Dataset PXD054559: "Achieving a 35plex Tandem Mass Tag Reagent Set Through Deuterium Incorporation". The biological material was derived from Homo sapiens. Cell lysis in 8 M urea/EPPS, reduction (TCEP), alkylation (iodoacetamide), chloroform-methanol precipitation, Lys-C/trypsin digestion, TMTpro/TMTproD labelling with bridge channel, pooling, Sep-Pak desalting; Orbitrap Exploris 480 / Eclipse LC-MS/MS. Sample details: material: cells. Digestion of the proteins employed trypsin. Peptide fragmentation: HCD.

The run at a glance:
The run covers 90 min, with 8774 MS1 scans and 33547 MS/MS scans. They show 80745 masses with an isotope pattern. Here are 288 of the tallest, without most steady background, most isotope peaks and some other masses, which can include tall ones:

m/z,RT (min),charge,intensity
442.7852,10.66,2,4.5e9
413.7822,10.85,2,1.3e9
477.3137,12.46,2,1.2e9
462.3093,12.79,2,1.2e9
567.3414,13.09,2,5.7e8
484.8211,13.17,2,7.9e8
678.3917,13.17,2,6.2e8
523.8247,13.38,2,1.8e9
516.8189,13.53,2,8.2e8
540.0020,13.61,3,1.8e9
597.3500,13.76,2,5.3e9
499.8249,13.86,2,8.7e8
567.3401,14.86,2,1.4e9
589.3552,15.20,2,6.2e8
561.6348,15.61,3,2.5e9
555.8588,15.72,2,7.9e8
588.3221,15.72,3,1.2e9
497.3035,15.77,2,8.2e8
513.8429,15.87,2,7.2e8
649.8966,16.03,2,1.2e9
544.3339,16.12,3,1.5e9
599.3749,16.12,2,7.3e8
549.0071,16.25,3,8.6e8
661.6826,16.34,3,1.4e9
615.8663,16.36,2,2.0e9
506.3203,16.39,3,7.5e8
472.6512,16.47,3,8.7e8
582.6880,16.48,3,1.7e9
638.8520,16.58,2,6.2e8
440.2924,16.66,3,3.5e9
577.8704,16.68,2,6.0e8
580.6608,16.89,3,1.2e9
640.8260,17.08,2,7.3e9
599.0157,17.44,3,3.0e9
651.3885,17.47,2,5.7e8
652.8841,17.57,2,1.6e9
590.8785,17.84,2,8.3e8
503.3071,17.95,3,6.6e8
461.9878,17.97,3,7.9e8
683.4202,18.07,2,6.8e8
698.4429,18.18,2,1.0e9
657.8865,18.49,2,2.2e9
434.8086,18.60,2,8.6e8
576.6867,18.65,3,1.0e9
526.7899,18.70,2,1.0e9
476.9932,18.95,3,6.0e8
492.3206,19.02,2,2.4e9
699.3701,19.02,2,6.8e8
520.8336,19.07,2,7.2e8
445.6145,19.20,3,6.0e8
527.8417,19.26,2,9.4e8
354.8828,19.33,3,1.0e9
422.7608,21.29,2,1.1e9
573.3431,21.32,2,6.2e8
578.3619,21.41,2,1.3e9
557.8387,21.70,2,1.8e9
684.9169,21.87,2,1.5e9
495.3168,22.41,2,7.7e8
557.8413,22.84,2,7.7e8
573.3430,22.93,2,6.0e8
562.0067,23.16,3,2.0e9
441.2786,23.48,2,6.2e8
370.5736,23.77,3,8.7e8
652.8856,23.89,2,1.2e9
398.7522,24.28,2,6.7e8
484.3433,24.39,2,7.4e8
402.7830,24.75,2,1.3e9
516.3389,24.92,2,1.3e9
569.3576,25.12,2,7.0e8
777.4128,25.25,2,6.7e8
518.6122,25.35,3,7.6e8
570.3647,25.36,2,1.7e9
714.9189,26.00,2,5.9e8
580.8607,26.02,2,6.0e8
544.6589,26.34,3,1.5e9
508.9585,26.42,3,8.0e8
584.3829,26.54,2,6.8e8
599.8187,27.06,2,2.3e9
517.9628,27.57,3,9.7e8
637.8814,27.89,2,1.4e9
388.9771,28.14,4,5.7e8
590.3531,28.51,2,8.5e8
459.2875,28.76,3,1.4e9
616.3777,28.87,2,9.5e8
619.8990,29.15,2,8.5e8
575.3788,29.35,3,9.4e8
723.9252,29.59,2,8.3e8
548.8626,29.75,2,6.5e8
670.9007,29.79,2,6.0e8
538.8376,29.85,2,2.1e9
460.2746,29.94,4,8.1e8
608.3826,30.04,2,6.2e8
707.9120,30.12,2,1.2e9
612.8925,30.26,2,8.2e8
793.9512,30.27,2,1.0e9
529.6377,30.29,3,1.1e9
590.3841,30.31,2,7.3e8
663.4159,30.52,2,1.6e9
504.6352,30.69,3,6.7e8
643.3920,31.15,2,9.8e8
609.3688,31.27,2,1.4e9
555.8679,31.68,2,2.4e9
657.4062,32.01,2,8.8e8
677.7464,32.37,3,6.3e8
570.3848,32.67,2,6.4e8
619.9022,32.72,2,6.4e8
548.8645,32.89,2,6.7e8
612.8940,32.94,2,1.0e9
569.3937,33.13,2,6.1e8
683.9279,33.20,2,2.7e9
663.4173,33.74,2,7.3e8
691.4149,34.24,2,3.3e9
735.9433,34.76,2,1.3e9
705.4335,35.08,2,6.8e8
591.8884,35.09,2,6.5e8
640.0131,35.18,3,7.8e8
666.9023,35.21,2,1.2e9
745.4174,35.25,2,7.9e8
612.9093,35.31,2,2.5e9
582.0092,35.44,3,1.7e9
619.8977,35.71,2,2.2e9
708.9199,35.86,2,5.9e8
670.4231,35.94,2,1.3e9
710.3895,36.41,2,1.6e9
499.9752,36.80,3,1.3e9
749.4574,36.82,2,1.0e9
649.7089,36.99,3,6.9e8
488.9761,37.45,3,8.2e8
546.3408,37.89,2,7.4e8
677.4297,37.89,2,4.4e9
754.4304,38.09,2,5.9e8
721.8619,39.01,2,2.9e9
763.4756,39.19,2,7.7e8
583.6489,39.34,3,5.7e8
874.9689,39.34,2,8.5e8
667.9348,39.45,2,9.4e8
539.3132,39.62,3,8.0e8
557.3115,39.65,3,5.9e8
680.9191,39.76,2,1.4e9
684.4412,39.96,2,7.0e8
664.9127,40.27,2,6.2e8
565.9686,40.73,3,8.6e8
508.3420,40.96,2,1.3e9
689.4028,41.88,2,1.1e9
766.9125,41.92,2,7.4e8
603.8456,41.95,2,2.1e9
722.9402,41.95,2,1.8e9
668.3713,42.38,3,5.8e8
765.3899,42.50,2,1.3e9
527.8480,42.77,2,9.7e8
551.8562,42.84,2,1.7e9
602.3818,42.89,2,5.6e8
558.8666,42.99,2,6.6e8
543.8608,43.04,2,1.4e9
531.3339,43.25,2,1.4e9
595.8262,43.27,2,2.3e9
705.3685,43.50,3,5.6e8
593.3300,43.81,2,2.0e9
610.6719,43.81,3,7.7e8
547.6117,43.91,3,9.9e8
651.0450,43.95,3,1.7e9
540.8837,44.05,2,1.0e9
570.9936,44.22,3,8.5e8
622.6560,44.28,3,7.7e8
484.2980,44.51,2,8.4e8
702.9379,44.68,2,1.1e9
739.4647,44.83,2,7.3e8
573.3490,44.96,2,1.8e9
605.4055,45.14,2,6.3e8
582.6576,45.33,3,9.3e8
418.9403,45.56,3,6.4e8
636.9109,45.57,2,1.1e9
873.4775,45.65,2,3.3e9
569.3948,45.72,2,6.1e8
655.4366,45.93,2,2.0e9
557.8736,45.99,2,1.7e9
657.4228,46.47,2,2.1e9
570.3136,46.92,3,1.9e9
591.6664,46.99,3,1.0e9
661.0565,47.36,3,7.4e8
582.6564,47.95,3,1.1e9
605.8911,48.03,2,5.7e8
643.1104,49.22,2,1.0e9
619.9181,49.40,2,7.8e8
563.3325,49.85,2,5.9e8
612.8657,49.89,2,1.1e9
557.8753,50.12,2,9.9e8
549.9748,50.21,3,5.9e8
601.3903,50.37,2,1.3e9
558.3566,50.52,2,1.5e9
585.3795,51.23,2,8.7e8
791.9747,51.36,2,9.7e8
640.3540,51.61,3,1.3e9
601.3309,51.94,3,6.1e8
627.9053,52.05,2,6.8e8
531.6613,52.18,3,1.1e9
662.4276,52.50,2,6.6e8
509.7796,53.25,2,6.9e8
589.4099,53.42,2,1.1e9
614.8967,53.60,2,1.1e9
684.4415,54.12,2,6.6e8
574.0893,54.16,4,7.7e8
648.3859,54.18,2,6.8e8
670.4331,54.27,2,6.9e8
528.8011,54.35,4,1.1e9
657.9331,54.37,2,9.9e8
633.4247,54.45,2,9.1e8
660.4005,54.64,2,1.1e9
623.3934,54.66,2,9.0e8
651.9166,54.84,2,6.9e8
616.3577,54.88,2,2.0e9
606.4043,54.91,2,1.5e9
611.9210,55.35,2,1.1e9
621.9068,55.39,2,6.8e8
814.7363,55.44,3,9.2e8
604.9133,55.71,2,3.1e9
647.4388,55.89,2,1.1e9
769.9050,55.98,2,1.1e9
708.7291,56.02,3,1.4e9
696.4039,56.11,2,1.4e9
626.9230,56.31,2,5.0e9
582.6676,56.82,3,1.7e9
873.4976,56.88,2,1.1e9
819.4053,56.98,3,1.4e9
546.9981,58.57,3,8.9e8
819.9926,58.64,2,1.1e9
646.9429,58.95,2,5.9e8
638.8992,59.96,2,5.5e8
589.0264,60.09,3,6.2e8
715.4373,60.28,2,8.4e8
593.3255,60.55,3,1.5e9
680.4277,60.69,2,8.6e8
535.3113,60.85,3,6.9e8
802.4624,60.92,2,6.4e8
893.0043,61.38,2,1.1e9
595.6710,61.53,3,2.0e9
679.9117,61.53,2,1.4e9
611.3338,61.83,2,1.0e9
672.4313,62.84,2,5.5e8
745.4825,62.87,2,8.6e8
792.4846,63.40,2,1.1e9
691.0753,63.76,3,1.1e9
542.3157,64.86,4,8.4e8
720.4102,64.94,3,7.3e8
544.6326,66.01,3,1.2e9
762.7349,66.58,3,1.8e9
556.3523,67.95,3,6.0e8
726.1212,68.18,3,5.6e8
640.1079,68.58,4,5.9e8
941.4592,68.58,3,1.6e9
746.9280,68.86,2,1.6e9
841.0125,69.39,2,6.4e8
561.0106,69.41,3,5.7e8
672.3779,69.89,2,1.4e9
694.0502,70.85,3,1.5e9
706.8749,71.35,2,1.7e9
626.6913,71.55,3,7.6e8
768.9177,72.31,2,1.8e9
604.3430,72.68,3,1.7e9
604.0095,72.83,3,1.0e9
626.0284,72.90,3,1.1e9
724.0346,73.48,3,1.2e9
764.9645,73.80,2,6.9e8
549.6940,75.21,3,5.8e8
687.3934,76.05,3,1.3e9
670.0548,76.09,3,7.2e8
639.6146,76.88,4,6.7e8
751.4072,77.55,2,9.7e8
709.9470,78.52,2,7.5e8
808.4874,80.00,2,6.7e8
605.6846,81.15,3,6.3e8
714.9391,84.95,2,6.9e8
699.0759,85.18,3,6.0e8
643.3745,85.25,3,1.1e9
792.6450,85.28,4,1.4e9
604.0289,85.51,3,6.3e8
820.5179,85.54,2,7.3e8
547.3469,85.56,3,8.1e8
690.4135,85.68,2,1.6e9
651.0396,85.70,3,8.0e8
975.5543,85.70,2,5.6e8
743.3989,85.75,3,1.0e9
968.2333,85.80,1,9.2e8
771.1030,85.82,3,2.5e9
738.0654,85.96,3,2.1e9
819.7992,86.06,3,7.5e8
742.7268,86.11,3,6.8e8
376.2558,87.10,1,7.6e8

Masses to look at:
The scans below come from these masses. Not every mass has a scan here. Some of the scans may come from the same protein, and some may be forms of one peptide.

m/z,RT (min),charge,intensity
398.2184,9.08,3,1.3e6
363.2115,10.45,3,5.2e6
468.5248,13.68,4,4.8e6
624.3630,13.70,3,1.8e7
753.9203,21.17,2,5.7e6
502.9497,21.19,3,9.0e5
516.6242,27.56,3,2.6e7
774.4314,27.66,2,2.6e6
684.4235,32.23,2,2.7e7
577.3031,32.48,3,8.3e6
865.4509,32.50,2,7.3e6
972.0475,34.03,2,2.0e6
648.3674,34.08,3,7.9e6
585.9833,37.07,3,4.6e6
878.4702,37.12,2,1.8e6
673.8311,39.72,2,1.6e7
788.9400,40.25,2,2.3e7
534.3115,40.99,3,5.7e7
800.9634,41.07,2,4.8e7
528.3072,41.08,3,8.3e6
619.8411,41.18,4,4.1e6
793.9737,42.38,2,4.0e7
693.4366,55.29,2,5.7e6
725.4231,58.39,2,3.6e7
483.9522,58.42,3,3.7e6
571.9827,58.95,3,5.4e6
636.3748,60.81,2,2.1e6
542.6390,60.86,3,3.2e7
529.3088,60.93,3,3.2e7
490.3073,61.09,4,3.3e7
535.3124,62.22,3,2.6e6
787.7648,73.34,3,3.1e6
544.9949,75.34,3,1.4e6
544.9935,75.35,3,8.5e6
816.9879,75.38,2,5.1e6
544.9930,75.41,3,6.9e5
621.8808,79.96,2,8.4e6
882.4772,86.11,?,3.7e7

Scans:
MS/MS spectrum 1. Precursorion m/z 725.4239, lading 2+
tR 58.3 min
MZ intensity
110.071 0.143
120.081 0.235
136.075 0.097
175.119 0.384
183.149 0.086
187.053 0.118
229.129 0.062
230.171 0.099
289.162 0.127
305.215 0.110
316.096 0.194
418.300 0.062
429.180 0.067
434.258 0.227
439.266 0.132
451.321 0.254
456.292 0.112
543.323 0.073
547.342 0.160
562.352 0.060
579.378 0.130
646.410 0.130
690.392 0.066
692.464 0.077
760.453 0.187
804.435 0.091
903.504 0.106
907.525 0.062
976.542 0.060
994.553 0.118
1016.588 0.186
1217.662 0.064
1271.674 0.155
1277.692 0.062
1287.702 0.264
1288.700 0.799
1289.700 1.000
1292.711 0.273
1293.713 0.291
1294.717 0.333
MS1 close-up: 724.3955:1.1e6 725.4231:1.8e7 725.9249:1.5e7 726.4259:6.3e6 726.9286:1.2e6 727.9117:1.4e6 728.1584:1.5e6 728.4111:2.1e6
Putative peptide: (tmtpro)-EIVNFSPIAR, probability 99%
Protein: Mitogen-activated protein kinase 13 (MAPK13, O15264)
Fragment annotation:
imm F: 120.08
y1: 175.12
y2-NH3: 229.13
whole tag: 305.22
b1: 434.26
y4-NH3: 439.27
y4: 456.29
y5: 543.32
b2: 547.34
b3: 646.41
y6: 690.39
b4: 760.45
y7: 804.44
y8: 903.50
b5: 907.53
b6-H2O: 976.54
b6: 994.55
y9: 1016.59

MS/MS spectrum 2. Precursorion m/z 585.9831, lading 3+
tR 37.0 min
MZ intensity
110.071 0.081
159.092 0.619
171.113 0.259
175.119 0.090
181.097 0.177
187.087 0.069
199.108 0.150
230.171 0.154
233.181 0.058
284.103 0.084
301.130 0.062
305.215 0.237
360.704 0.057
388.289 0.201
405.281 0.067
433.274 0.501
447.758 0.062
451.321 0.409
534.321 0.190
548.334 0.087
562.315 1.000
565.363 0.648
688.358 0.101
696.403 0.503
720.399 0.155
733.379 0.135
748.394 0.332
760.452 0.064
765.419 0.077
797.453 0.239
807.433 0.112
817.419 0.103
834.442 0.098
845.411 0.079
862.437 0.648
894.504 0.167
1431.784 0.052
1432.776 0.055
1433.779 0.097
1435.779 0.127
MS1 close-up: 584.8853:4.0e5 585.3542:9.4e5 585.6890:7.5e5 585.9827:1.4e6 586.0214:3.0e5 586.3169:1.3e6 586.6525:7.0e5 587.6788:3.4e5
Putative peptide: (tmtpro)-QEWNPTMNK(tmtpro), probability 99%
Protein: Biorientation of chromosomes in cell division protein 1 (BOD1, Q96IK1)
Fragment annotation:
imm W: 159.09
internal-PT-CO: 171.11
internal-PT-H2O: 181.10
internal-PT: 199.11
internal-WN: 301.13
whole tag: 305.22
a1: 405.28
b1: 433.27
y5++: 447.76
y1: 451.32
a2: 534.32
y2-NH3: 548.33
b2: 562.32
y2: 565.36
y3: 696.40
a3: 720.40
b3: 748.39
y4: 797.45
a4: 834.44
b4-NH3: 845.41
b4: 862.44
y5: 894.50

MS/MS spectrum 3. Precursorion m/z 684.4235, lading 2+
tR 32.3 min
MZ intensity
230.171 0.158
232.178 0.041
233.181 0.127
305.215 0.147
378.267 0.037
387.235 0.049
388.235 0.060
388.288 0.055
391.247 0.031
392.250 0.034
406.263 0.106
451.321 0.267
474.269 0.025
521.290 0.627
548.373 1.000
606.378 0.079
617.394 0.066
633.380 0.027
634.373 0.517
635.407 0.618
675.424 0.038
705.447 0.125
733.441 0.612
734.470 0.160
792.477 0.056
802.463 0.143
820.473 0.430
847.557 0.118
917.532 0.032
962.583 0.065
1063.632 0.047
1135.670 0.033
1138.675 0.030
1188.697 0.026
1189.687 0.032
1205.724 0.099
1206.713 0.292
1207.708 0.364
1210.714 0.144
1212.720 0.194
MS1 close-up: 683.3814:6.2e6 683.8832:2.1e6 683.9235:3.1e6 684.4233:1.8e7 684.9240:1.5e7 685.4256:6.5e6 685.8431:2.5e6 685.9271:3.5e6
Putative peptide: (tmtpro)-TDLVSPK(tmtpro), probability 99%
Protein: Sphingomyelin phosphodiesterase 4 (SMPD4, Q9NXE4)
Fragment annotation:
whole tag: 305.22
a1: 378.27
b1: 406.26
y1: 451.32
b2: 521.29
y2: 548.37
a3: 606.38
y3-H2O: 617.39
b3: 634.37
y3: 635.41
prec-H2O++: 675.42
a4: 705.45
b4: 733.44
y4: 734.47
a5: 792.48
b5-H2O: 802.46
b5: 820.47
y5: 847.56
b6: 917.53
y6: 962.58

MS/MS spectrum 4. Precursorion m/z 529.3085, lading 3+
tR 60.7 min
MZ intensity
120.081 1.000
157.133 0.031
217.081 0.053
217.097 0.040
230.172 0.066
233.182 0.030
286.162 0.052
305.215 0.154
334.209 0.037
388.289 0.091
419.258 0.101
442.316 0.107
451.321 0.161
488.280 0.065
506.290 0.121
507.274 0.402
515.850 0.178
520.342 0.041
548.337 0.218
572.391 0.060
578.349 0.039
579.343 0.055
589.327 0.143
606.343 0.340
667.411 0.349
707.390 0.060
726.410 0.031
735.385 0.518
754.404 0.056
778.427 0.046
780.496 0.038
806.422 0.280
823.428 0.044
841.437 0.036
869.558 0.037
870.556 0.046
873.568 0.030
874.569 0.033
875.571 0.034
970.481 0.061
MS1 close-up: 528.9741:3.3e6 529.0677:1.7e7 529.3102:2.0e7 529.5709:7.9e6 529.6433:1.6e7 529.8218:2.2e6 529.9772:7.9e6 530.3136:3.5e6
Putative peptide: (tmtpro)-SDVEAIFS(-h2o)K(tmtpro), probability 90%
Protein: Heterogeneous nuclear ribonucleoproteins C1/C2 (HNRNPC, P07910) (or a close relative)
Fragment annotation:
imm F: 120.08
internal-FS(-h2o): 217.10
whole tag: 305.22
y3++: 334.21
y1: 451.32
b2: 507.27
y2: 520.34
a3: 578.35
y8-NH3++: 589.33
b3: 606.34
y3: 667.41
a4: 707.39
b4: 735.39
a5: 778.43
y4: 780.50
b5: 806.42

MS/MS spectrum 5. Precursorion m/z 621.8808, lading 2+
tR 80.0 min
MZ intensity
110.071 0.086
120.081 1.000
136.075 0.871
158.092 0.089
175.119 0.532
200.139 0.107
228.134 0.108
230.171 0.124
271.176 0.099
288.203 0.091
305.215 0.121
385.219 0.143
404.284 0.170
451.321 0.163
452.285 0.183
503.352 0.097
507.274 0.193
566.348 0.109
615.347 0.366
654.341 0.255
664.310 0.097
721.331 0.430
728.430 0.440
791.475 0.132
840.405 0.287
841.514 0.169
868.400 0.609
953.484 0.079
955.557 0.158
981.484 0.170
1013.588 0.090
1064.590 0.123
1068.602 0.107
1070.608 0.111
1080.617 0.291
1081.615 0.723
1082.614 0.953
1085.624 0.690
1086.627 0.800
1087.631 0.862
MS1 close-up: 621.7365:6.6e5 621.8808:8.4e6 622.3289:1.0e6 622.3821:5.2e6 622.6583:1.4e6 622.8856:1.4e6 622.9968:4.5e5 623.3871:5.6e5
Putative peptide: (tmtpro)-FYLLNIR, probability 99%
Protein: Protein wntless homolog (WLS, Q5T9L3)
Fragment annotation:
imm F: 120.08
imm Y: 136.08
y1-NH3: 158.09
y1: 175.12
y2-NH3: 271.18
y2: 288.20
whole tag: 305.22
y3-NH3: 385.22
b1: 452.29
b2: 615.35
b3: 728.43
y6: 791.48
b4: 841.51
b5: 955.56

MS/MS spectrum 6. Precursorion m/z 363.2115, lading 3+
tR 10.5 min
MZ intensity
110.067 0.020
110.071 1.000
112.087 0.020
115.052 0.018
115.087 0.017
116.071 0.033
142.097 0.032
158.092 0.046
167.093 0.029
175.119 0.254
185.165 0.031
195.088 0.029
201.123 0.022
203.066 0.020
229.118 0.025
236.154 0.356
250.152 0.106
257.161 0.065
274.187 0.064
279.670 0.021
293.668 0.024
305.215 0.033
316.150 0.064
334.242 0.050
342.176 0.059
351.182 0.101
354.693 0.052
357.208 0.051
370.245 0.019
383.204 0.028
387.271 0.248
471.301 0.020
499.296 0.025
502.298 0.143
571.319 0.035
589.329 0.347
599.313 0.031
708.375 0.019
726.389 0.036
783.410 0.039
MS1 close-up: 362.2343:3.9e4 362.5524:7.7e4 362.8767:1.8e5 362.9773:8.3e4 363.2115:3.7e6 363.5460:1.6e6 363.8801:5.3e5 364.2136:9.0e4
Putative peptide: (tmtpro)-GHSDLVR, probability 99%
Protein: Ribosome biogenesis protein BOP1 (BOP1, Q14137)
Fragment annotation:
imm H: 110.07
imm R-NH3: 112.09
y1-NH3: 158.09
y1: 175.12
internal-DL-CO: 201.12
internal-SD: 203.07
internal-DL: 229.12
b2++: 250.15
y2-NH3: 257.16
y2: 274.19
b3++: 293.67
whole tag: 305.22
internal-SDL: 316.15
a1: 334.24
b4-H2O++: 342.18
b4++: 351.18
y6-H2O++: 354.69
prec-H2O+++: 357.21
y3-NH3: 370.25
y3: 387.27
a2: 471.30
b2: 499.30
y4: 502.30
y5-H2O: 571.32
y5: 589.33
y6-H2O: 708.38
y6: 726.39

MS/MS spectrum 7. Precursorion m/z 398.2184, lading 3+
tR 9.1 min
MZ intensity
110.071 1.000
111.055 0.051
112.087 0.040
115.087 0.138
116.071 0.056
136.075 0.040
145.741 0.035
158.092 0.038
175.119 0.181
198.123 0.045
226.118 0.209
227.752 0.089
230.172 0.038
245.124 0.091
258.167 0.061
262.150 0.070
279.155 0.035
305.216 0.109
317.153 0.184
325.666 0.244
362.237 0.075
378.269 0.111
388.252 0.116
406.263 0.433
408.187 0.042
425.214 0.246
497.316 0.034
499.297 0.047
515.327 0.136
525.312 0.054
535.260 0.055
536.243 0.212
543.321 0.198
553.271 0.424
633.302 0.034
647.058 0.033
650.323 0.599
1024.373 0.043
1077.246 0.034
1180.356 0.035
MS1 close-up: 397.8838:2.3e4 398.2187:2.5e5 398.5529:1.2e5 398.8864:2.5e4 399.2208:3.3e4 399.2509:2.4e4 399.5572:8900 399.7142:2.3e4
Putative peptide: (tmtpro)-THPQYSR, probability 99%
Protein: Hexokinase-1 (HK1, P19367)
Fragment annotation:
imm H: 110.07
imm R-NH3: 112.09
imm Y: 136.08
y1-NH3: 158.09
y1: 175.12
internal-PQ-CO: 198.12
internal-PQ: 226.12
y2-NH3: 245.12
y2: 262.15
whole tag: 305.22
y5-NH3++: 317.15
y5++: 325.67
a1: 378.27
b1: 406.26
y3-NH3: 408.19
y3: 425.21
a2: 515.33
b2-H2O: 525.31
y4-H2O: 535.26
y4-NH3: 536.24
b2: 543.32
y4: 553.27
y5-NH3: 633.30
y5: 650.32

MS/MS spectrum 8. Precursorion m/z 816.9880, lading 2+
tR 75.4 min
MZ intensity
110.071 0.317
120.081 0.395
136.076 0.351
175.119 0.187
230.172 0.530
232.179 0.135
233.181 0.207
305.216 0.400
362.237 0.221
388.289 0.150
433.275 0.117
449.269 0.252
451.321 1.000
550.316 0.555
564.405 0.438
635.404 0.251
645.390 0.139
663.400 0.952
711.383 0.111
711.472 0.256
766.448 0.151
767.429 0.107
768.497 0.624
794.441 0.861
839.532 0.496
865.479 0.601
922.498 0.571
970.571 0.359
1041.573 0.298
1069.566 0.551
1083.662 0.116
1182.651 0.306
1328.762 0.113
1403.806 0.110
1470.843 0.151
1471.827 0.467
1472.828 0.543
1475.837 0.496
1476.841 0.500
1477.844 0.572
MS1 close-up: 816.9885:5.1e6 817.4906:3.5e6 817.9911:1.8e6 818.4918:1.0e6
Putative peptide: (tmtpro)-GSTLMAGFLK(tmtpro), probability 99%
Protein: Sodium/myo-inositol cotransporter (SLC5A3, P53794)
Fragment annotation:
imm F: 120.08
whole tag: 305.22
b1: 362.24
b2: 449.27
y1: 451.32
b3: 550.32
y2: 564.41
a4: 635.40
b4-H2O: 645.39
b4: 663.40
y3: 711.47
a5: 766.45
y4: 768.50
b5: 794.44
y5: 839.53
b6: 865.48
b7: 922.50
y6: 970.57
a8: 1041.57
b8: 1069.57
y7: 1083.66
b9: 1182.65

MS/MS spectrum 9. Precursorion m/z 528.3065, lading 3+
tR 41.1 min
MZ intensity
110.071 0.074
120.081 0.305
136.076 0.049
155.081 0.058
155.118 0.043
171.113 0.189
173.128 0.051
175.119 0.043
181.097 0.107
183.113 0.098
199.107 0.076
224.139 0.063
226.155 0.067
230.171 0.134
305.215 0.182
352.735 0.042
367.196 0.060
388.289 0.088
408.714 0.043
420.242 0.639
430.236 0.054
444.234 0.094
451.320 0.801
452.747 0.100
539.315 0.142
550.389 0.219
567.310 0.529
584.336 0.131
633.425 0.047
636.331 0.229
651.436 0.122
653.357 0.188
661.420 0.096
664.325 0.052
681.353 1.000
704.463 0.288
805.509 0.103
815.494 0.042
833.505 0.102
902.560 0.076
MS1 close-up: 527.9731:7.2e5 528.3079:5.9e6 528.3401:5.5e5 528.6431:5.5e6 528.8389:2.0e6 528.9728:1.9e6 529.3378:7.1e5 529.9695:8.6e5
Putative peptide: (tmtpro)-DFNPTAT(-h2o)VK(tmtpro), probability 50%; alternatively (tmtpro)-DFNPT(-h2o)ATVK(tmtpro), probability 30%
Protein: Hexokinase-1 (HK1, P19367), if the peptide is right
Fragment annotation (top candidate):
imm F: 120.08
internal-AT(-h2o): 155.08
internal-T(-h2o)V-CO: 155.12
internal-PT-CO: 171.11
internal-PT-H2O: 181.10
internal-T(-h2o)V: 183.11
internal-PT: 199.11
whole tag: 305.22
y4++: 352.74
b1: 420.24
y1: 451.32
a2: 539.32
y2: 550.39
b2: 567.31
y3: 633.43
a3: 653.36
b3-NH3: 664.33
b3: 681.35
y4: 704.46
y5: 805.51
y6: 902.56

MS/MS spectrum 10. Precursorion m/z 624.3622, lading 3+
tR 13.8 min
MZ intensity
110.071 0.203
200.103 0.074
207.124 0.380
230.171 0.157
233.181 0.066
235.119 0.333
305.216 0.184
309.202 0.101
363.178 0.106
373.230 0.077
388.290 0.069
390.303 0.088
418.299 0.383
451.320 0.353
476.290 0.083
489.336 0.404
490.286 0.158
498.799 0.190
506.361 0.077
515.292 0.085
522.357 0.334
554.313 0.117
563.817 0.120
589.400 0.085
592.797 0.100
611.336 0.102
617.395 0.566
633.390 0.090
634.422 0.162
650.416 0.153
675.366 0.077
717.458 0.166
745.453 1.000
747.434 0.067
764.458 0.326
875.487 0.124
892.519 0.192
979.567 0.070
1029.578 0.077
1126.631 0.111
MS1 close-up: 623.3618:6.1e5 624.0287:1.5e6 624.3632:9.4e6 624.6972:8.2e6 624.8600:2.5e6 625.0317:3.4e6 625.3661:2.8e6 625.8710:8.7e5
Putative peptide: (tmtpro)-LAQQPHQNQAK(tmtpro), probability 99%
Protein: Condensin complex subunit 3 (NCAPG, Q9BPX3)
Fragment annotation:
imm H: 110.07
internal-AQ: 200.10
internal-PH-CO: 207.12
internal-PH: 235.12
whole tag: 305.22
internal-QPH: 363.18
a1: 390.30
b1: 418.30
y1: 451.32
b2: 489.34
b6++: 490.29
y6++: 515.29
y2: 522.36
b7++: 554.31
y7++: 563.82
a3: 589.40
b8++: 611.34
b3: 617.40
y3-NH3: 633.39
y3: 650.42
b9++: 675.37
a4: 717.46
b4: 745.45
y4-NH3: 747.43
y4: 764.46
y5-NH3: 875.49
y5: 892.52
b6: 979.57
y6: 1029.58
y7: 1126.63

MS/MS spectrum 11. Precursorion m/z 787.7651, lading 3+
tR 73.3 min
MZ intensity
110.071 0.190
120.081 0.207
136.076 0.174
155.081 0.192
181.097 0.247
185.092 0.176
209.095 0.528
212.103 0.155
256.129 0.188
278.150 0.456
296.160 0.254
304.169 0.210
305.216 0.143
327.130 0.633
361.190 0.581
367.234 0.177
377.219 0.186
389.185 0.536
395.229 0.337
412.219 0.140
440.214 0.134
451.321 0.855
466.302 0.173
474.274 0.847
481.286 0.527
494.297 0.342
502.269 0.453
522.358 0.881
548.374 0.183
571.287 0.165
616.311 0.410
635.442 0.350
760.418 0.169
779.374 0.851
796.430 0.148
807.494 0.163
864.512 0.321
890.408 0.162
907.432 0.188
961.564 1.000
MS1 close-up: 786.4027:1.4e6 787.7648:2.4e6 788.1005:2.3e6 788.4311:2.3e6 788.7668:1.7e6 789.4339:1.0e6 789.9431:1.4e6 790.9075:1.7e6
Putative peptide: none found

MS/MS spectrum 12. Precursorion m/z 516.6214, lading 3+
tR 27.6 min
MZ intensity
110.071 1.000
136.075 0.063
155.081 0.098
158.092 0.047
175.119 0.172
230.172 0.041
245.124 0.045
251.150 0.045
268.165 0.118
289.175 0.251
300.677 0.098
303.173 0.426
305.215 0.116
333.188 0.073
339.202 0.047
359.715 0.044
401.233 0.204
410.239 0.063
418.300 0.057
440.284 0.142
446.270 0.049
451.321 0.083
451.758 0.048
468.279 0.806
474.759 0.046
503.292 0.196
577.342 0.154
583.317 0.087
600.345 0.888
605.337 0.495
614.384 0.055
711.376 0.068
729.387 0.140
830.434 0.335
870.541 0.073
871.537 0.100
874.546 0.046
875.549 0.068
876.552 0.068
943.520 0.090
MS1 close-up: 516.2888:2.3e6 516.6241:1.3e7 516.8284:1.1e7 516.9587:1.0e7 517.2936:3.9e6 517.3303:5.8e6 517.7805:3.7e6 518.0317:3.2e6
Putative peptide: (tmtpro)-YHLTEPGLASR, probability 99%
Protein: Sphingomyelin phosphodiesterase 4 (SMPD4, Q9NXE4)
Fragment annotation:
imm H: 110.07
imm Y: 136.08
internal-PG: 155.08
y1-NH3: 158.09
y1: 175.12
y2-NH3: 245.12
internal-HL: 251.15
internal-PGL: 268.17
y6++: 300.68
b2++: 303.17
whole tag: 305.22
y3: 333.19
internal-PGLA: 339.20
b3++: 359.72
b4-H2O++: 401.23
b4++: 410.24
a1: 440.28
y4: 446.27
b1: 468.28
b5++: 474.76
y5: 503.29
a2: 577.34
y6-NH3: 583.32
y6: 600.35
b2: 605.34
y7-H2O: 711.38
y7: 729.39
y8: 830.43
y9: 943.52

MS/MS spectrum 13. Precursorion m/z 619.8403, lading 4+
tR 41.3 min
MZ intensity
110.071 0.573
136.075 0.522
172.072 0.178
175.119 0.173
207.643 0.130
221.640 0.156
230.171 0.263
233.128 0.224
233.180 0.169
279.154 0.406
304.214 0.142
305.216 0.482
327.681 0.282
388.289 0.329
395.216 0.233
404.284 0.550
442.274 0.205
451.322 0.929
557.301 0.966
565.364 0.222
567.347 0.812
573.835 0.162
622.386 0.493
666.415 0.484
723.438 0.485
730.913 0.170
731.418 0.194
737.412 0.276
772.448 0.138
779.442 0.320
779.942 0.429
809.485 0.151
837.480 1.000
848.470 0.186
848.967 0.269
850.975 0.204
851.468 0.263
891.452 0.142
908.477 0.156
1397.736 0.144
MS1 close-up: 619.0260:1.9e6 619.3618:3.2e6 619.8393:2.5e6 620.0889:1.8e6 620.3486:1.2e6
Putative peptide: (tmtpro)-HDPYTPNSLVMPRPDK(tmtpro) isolated at M+1, probability 85%
Protein: DNA repair and recombination protein RAD54B (RAD54B, Q9Y620)
Fragment annotation:
imm H: 110.07
imm Y: 136.08
b1++: 221.64
b2++: 279.15
whole tag: 305.22
b3++: 327.68
b1: 442.27
y1: 451.32
b2: 557.30
y7++: 573.84
y10++: 730.91
y10++ M+1: 731.42
y11++: 779.44
y11++ M+1: 779.94

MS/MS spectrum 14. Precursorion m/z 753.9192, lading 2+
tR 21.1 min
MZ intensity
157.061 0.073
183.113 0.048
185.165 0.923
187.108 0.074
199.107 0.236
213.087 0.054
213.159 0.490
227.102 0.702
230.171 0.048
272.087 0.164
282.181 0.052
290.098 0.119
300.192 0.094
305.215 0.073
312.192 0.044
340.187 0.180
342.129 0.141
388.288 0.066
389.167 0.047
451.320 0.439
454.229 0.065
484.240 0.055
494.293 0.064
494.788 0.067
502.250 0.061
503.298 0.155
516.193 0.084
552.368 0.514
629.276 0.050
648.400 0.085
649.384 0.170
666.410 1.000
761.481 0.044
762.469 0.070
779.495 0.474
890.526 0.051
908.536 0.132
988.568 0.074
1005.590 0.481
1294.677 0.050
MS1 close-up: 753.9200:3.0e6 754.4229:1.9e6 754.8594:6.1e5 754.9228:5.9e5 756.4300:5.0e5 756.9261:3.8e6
Putative peptide: LVSSDPEINTK(tmtpro), probability 99%
Protein: Nuclear migration protein nudC (NUDC, Q9Y266)
Fragment annotation:
a2: 185.17
internal-VS: 187.11
internal-PE-CO: 199.11
internal-DP: 213.09
b2: 213.16
internal-PE: 227.10
internal-SSD-H2O: 272.09
b3-H2O: 282.18
internal-SSD: 290.10
b3: 300.19
whole tag: 305.22
internal-PEI: 340.19
internal-DPE: 342.13
internal-VSSD: 389.17
y1: 451.32
internal-PEIN: 454.23
b5-H2O: 484.24
y6-H2O++: 494.29
y6-NH3++: 494.79
b5: 502.25
y6++: 503.30
y2: 552.37
y3-H2O: 648.40
y3-NH3: 649.38
y3: 666.41
y4-H2O: 761.48
y4-NH3: 762.47
y4: 779.50
y5-H2O: 890.53
y5: 908.54
y6-NH3: 988.57
y6: 1005.59
y9: 1294.68

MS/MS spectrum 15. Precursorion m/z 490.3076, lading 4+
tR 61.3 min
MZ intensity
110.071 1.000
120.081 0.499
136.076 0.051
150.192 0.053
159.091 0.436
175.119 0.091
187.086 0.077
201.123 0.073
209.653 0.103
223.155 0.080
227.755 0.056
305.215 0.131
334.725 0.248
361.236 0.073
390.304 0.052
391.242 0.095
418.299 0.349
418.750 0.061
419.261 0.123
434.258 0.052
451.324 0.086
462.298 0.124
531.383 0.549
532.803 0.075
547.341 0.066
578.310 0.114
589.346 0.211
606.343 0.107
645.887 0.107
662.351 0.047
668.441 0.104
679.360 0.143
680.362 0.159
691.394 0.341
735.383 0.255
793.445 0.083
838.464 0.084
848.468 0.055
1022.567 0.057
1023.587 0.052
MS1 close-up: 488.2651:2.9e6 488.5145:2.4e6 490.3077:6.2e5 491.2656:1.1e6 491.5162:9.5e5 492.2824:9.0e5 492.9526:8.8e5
Putative peptide: (tmtpro)-LLHIIIDDNK(tmtpro)R, probability 99%
Protein: Condensin complex subunit 3 (NCAPG, Q9BPX3)
Fragment annotation:
imm H: 110.07
y1: 175.12
whole tag: 305.22
b3++: 334.73
y3++: 361.24
a1: 390.30
b1: 418.30
y4++: 418.75
b2: 531.38
y6++: 532.80
y7++: 589.35
y8++: 645.89
b3: 668.44

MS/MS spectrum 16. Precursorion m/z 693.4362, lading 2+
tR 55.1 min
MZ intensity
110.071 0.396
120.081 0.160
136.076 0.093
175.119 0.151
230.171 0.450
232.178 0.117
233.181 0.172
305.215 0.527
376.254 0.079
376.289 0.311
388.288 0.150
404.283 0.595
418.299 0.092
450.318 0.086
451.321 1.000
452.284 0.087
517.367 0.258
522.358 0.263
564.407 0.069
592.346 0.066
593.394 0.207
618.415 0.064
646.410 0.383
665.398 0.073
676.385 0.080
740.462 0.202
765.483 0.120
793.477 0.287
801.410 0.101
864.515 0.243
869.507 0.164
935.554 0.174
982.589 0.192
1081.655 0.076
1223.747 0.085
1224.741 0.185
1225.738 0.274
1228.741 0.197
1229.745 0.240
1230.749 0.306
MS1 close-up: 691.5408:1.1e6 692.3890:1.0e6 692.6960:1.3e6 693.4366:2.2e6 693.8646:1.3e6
Putative peptide: (tmtpro)-VIEFAAK(tmtpro), probability 99%
Protein: Condensin complex subunit 3 (NCAPG, Q9BPX3)
Fragment annotation:
imm F: 120.08
whole tag: 305.22
a1: 376.29
b1: 404.28
y1: 451.32
b2: 517.37
y2: 522.36
y3: 593.39
a3: 618.42
b3: 646.41
y4: 740.46
a4: 765.48
b4: 793.48
b5: 864.52
y5: 869.51
b6: 935.55
y6: 982.59

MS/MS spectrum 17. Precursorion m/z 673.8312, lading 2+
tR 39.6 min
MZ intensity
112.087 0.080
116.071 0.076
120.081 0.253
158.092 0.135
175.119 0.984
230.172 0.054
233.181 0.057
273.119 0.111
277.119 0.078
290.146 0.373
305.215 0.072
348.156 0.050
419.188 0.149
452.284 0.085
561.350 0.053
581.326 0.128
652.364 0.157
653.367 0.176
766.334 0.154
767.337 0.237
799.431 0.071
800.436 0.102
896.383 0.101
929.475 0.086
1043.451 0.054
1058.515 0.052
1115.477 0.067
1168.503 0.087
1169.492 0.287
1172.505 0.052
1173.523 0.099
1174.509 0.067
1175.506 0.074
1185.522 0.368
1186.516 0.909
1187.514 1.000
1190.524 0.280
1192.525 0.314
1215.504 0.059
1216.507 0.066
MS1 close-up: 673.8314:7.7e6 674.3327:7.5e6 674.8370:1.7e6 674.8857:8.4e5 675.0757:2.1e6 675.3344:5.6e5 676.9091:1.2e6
Putative peptide: (tmtpro)-FEAFEEDR, probability 99%
Protein: Seizure 6-like protein 2 (SEZ6L2, Q6UXD5)
Fragment annotation:
imm R-NH3: 112.09
imm F: 120.08
y1-NH3: 158.09
y1: 175.12
y2-NH3: 273.12
y2: 290.15
whole tag: 305.22
y5++: 348.16
y3: 419.19
b1: 452.28
b2: 581.33
b3: 652.36
y6: 766.33
b4: 799.43

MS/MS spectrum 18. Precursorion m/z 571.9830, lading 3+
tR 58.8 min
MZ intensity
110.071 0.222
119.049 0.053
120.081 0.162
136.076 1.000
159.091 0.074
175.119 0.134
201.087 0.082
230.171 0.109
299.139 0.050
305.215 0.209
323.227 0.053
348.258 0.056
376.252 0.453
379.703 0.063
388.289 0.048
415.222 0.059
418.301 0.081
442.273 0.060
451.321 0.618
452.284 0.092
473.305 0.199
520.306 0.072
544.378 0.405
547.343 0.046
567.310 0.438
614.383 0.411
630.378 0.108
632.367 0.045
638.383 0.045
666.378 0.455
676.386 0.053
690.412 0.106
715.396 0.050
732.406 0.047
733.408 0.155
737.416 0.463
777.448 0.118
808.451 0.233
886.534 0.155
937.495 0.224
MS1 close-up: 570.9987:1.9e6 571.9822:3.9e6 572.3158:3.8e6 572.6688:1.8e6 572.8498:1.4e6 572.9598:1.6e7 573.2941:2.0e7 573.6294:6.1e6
Putative peptide: (tmtpro)-FDVAAEYYK(tmtpro), probability 99%
Protein: G-protein-signaling modulator 1 (GPSM1, Q86YR5)
Fragment annotation:
imm F: 120.08
imm Y: 136.08
internal-AE: 201.09
whole tag: 305.22
y1: 451.32
b1: 452.28
b2: 567.31
y2: 614.38
a3: 638.38
b3: 666.38
b4: 737.42
y3: 777.45
b5: 808.45
b6: 937.50

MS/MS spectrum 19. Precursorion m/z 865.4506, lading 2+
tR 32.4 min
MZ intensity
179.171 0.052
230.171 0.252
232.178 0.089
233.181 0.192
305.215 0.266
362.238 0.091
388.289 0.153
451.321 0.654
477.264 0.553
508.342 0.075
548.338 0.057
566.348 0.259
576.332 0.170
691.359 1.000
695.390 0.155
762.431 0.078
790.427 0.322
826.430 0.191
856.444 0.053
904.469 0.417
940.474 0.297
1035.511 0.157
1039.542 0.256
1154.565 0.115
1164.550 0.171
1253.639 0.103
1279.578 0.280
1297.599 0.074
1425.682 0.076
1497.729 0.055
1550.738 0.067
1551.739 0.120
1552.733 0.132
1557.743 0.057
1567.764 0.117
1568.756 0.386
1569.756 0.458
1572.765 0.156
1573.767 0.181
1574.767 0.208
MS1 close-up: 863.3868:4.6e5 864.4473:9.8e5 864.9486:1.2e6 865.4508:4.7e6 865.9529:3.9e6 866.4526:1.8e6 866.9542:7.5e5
Putative peptide: (tmtpro)-GDVDVNMEDK(tmtpro), probability 99%
Protein: 1-phosphatidylinositol 4,5-bisphosphate phosphodiesterase gamma-2 (PLCG2, P16885)
Fragment annotation:
whole tag: 305.22
b1: 362.24
y1: 451.32
b2: 477.26
a3: 548.34
y2: 566.35
b3: 576.33
b4: 691.36
y3: 695.39
a5: 762.43
b5: 790.43
y4: 826.43
prec-H2O++: 856.44
b6: 904.47
y5: 940.47
b7: 1035.51
y6: 1039.54
y7: 1154.57
b8: 1164.55
y8: 1253.64
b9: 1279.58

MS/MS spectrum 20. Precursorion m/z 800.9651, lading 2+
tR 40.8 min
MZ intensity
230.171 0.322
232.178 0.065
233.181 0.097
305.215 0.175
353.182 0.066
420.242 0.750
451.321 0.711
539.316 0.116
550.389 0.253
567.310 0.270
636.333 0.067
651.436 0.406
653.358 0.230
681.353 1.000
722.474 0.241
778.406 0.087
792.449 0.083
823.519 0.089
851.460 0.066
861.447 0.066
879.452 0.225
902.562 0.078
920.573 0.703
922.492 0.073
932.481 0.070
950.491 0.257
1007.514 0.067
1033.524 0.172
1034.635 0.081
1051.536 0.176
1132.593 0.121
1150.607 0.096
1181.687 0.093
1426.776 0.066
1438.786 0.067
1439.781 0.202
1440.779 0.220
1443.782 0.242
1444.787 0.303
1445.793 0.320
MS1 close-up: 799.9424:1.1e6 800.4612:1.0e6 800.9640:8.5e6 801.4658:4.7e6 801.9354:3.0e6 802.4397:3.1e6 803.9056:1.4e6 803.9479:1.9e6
Putative peptide: (tmtpro)-DFNPTATVK(tmtpro), probability 99%
Protein: Hexokinase-1 (HK1, P19367)
Fragment annotation:
whole tag: 305.22
b1: 420.24
y1: 451.32
a2: 539.32
y2: 550.39
b2: 567.31
y3: 651.44
a3: 653.36
b3: 681.35
y4: 722.47
b4: 778.41
prec-NH3++: 792.45
y5: 823.52
a5: 851.46
b5-H2O: 861.45
b5: 879.45
y6-H2O: 902.56
y6: 920.57
a6: 922.49
b6-H2O: 932.48
b6: 950.49
b7-H2O: 1033.52
b7: 1051.54
b8-H2O: 1132.59
b8: 1150.61
y8: 1181.69

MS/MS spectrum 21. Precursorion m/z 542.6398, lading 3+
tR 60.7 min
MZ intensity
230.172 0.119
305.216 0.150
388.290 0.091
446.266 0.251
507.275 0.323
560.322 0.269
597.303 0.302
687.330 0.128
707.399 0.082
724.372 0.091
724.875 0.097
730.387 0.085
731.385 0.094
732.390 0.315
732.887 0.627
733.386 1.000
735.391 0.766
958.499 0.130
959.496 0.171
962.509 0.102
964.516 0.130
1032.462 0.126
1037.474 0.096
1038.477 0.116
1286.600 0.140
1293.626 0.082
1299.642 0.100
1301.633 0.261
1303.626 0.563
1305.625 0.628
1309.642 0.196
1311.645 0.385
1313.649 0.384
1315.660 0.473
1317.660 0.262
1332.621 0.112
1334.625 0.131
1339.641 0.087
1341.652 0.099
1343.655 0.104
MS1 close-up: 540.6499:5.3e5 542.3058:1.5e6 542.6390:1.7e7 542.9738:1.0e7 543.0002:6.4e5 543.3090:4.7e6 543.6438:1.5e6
Putative peptide: none found

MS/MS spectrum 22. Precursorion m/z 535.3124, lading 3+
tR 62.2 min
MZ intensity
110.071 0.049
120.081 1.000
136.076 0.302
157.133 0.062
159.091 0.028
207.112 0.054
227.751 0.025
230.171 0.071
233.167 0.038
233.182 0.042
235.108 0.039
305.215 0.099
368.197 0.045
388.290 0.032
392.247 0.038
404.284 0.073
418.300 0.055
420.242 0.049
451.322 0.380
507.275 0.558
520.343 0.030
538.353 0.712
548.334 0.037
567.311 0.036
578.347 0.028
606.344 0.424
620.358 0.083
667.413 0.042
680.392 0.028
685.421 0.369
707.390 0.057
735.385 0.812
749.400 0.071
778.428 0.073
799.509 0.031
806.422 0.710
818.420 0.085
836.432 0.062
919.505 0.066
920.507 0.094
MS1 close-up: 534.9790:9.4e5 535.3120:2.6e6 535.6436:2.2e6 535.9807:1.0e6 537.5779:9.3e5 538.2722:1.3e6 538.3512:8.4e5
Against scan 4, this peptide measures about 18.01 Da heavier. The peaks in common include scan 4's b2, b3, b4, b5 and y1. Shifted by that mass: scan 4's y2 to 538.35, y3 to 685.42.
Putative peptide: (tmtpro)-SDVEAIFSK(tmtpro), probability 99%
Protein: Heterogeneous nuclear ribonucleoproteins C1/C2 (HNRNPC, P07910) (or a close relative)
Fragment annotation:
imm F: 120.08
internal-FS-CO: 207.11
internal-FS: 235.11
whole tag: 305.22
b1: 392.25
y1: 451.32
b2: 507.28
y2-H2O: 520.34
y2: 538.35
a3: 578.35
b3: 606.34
y3-H2O: 667.41
y3: 685.42
a4: 707.39
b4: 735.39
a5: 778.43
b5: 806.42
b6: 919.51

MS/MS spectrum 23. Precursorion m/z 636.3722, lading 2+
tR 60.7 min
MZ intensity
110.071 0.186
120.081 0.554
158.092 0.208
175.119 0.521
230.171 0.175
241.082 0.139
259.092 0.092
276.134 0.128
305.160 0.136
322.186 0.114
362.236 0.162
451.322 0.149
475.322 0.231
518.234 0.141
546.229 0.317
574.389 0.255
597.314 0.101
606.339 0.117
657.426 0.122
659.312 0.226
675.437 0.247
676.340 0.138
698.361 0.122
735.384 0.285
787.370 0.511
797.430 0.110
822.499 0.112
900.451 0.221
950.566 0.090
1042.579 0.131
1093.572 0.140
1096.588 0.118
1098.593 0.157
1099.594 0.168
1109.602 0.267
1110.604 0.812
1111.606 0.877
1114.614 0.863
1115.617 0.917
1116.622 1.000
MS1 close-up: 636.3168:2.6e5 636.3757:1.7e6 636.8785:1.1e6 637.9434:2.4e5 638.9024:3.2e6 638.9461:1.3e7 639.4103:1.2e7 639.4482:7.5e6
Putative peptide: (tmtpro)-GIVTFQFR, probability 90%
Protein: Alpha-1,3-mannosyl-glycoprotein 2-beta-N-acetylglucosaminyltransferase (MGAT1, P26572)
Fragment annotation:
imm F: 120.08
y1-NH3: 158.09
y1: 175.12
y2-NH3: 305.16
y2: 322.19
b1: 362.24
b2: 475.32
b3: 574.39
y4: 597.31
b4-H2O: 657.43
b4: 675.44
y5: 698.36
y6: 797.43
b5: 822.50
b6: 950.57

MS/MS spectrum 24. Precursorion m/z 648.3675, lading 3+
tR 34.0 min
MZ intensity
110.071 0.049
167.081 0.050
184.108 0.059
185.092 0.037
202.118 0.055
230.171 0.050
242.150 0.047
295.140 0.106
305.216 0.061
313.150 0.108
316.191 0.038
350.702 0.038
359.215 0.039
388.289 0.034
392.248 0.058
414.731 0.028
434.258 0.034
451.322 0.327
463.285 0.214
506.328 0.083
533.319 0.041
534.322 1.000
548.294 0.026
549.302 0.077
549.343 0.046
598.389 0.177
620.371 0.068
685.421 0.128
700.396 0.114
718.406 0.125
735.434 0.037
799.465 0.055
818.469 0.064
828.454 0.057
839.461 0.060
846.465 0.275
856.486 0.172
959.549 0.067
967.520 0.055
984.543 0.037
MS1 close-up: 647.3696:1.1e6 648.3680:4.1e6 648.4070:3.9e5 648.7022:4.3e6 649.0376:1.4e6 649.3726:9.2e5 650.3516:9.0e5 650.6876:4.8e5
Putative peptide: (tmtpro)-SAAPSQLQGNSFK(tmtpro), probability 99%
Protein: DNA repair and recombination protein RAD54B (RAD54B, Q9Y620)
Fragment annotation:
internal-PS-H2O: 167.08
internal-PS: 185.09
internal-QL: 242.15
internal-PSQ-H2O: 295.14
whole tag: 305.22
internal-PSQ: 313.15
b1: 392.25
y1: 451.32
b2: 463.29
a3: 506.33
b3: 534.32
y2: 598.39
y3: 685.42
b5-H2O: 700.40
b5: 718.41
y4: 799.47
a6: 818.47
b6-H2O: 828.45
y5-NH3: 839.46
b6: 846.47
y5: 856.49
b7: 959.55
y6-NH3: 967.52
y6: 984.54

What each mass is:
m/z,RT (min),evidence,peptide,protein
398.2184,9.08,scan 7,(tmtpro)-THPQYSR,HK1
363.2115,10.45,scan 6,(tmtpro)-GHSDLVR,BOP1
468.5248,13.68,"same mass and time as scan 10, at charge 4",(tmtpro)-LAQQPHQNQAK(tmtpro),NCAPG
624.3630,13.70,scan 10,(tmtpro)-LAQQPHQNQAK(tmtpro),NCAPG
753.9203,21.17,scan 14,LVSSDPEINTK(tmtpro),NUDC
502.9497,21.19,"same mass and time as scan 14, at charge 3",LVSSDPEINTK(tmtpro),NUDC
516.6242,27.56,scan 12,(tmtpro)-YHLTEPGLASR,SMPD4
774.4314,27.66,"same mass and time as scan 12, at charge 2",(tmtpro)-YHLTEPGLASR,SMPD4
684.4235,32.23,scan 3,(tmtpro)-TDLVSPK(tmtpro),SMPD4
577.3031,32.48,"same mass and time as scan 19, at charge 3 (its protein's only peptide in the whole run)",(tmtpro)-GDVDVNMEDK(tmtpro),PLCG2 (rests on one peptide)
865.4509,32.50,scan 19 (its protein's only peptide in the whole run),(tmtpro)-GDVDVNMEDK(tmtpro),PLCG2 (rests on one peptide)
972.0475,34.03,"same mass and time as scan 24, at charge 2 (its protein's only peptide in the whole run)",(tmtpro)-SAAPSQLQGNSFK(tmtpro),RAD54B (rests on one peptide)
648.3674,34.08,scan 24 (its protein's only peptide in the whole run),(tmtpro)-SAAPSQLQGNSFK(tmtpro),RAD54B (rests on one peptide)
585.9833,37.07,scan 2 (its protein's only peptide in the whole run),(tmtpro)-QEWNPTMNK(tmtpro),BOD1 (rests on one peptide)
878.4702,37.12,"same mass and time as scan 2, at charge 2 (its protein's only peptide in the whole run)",(tmtpro)-QEWNPTMNK(tmtpro),BOD1 (rests on one peptide)
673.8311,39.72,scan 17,(tmtpro)-FEAFEEDR,SEZ6L2
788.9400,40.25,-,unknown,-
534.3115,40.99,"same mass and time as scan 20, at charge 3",(tmtpro)-DFNPTATVK(tmtpro),HK1
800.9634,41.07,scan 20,(tmtpro)-DFNPTATVK(tmtpro),HK1
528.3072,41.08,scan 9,(tmtpro)-DFNPTAT(-h2o)VK(tmtpro) (only a guess),"HK1, if the peptide is right"
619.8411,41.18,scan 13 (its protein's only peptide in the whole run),(tmtpro)-HDPYTPNSLVMPRPDK(tmtpro) isolated at M+1,RAD54B (rests on one peptide)
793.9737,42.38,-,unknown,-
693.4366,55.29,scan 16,(tmtpro)-VIEFAAK(tmtpro),NCAPG
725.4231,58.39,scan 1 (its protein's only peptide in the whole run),(tmtpro)-EIVNFSPIAR,MAPK13 (rests on one peptide)
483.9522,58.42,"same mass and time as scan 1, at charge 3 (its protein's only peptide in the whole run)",(tmtpro)-EIVNFSPIAR,MAPK13 (rests on one peptide)
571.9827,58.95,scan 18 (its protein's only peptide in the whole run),(tmtpro)-FDVAAEYYK(tmtpro),GPSM1 (rests on one peptide)
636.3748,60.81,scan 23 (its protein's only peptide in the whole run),(tmtpro)-GIVTFQFR,MGAT1 (rests on one peptide)
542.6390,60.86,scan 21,unknown,-
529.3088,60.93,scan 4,(tmtpro)-SDVEAIFS(-h2o)K(tmtpro),HNRNPC (or a close relative)
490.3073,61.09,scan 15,(tmtpro)-LLHIIIDDNK(tmtpro)R,NCAPG
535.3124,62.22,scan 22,(tmtpro)-SDVEAIFSK(tmtpro),HNRNPC (or a close relative)
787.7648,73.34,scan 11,unknown,-
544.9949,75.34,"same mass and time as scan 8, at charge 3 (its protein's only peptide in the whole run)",(tmtpro)-GSTLMAGFLK(tmtpro),SLC5A3 (rests on one peptide)
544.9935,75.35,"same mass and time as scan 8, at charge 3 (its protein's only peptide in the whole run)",(tmtpro)-GSTLMAGFLK(tmtpro),SLC5A3 (rests on one peptide)
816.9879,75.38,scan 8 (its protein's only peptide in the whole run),(tmtpro)-GSTLMAGFLK(tmtpro),SLC5A3 (rests on one peptide)
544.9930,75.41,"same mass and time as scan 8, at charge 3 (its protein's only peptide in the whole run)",(tmtpro)-GSTLMAGFLK(tmtpro),SLC5A3 (rests on one peptide)
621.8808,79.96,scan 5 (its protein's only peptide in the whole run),(tmtpro)-FYLLNIR,WLS (rests on one peptide)
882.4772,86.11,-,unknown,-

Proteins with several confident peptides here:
- Scans 3 and 12: 2 peptides of Sphingomyelin phosphodiesterase 4 (SMPD4, Q9NXE4). These scans cover residues 494-500 and 778-788 of its 866 residues.
- Scans 7 and 20: 2 peptides of Hexokinase-1 (HK1, P19367). These scans cover residues 54-62 and 419-425 of its 917 residues. Scan 9 may belong here too.
- Scans 10, 15 and 16: 3 peptides of Condensin complex subunit 3 (NCAPG, Q9BPX3). These scans cover residues 16-26, 68-74 and 448-458 of its 1015 residues.
- Scans 13 and 24: 2 peptides of DNA repair and recombination protein RAD54B (RAD54B, Q9Y620). These scans cover residues 4-16 and 255-270 of its 910 residues.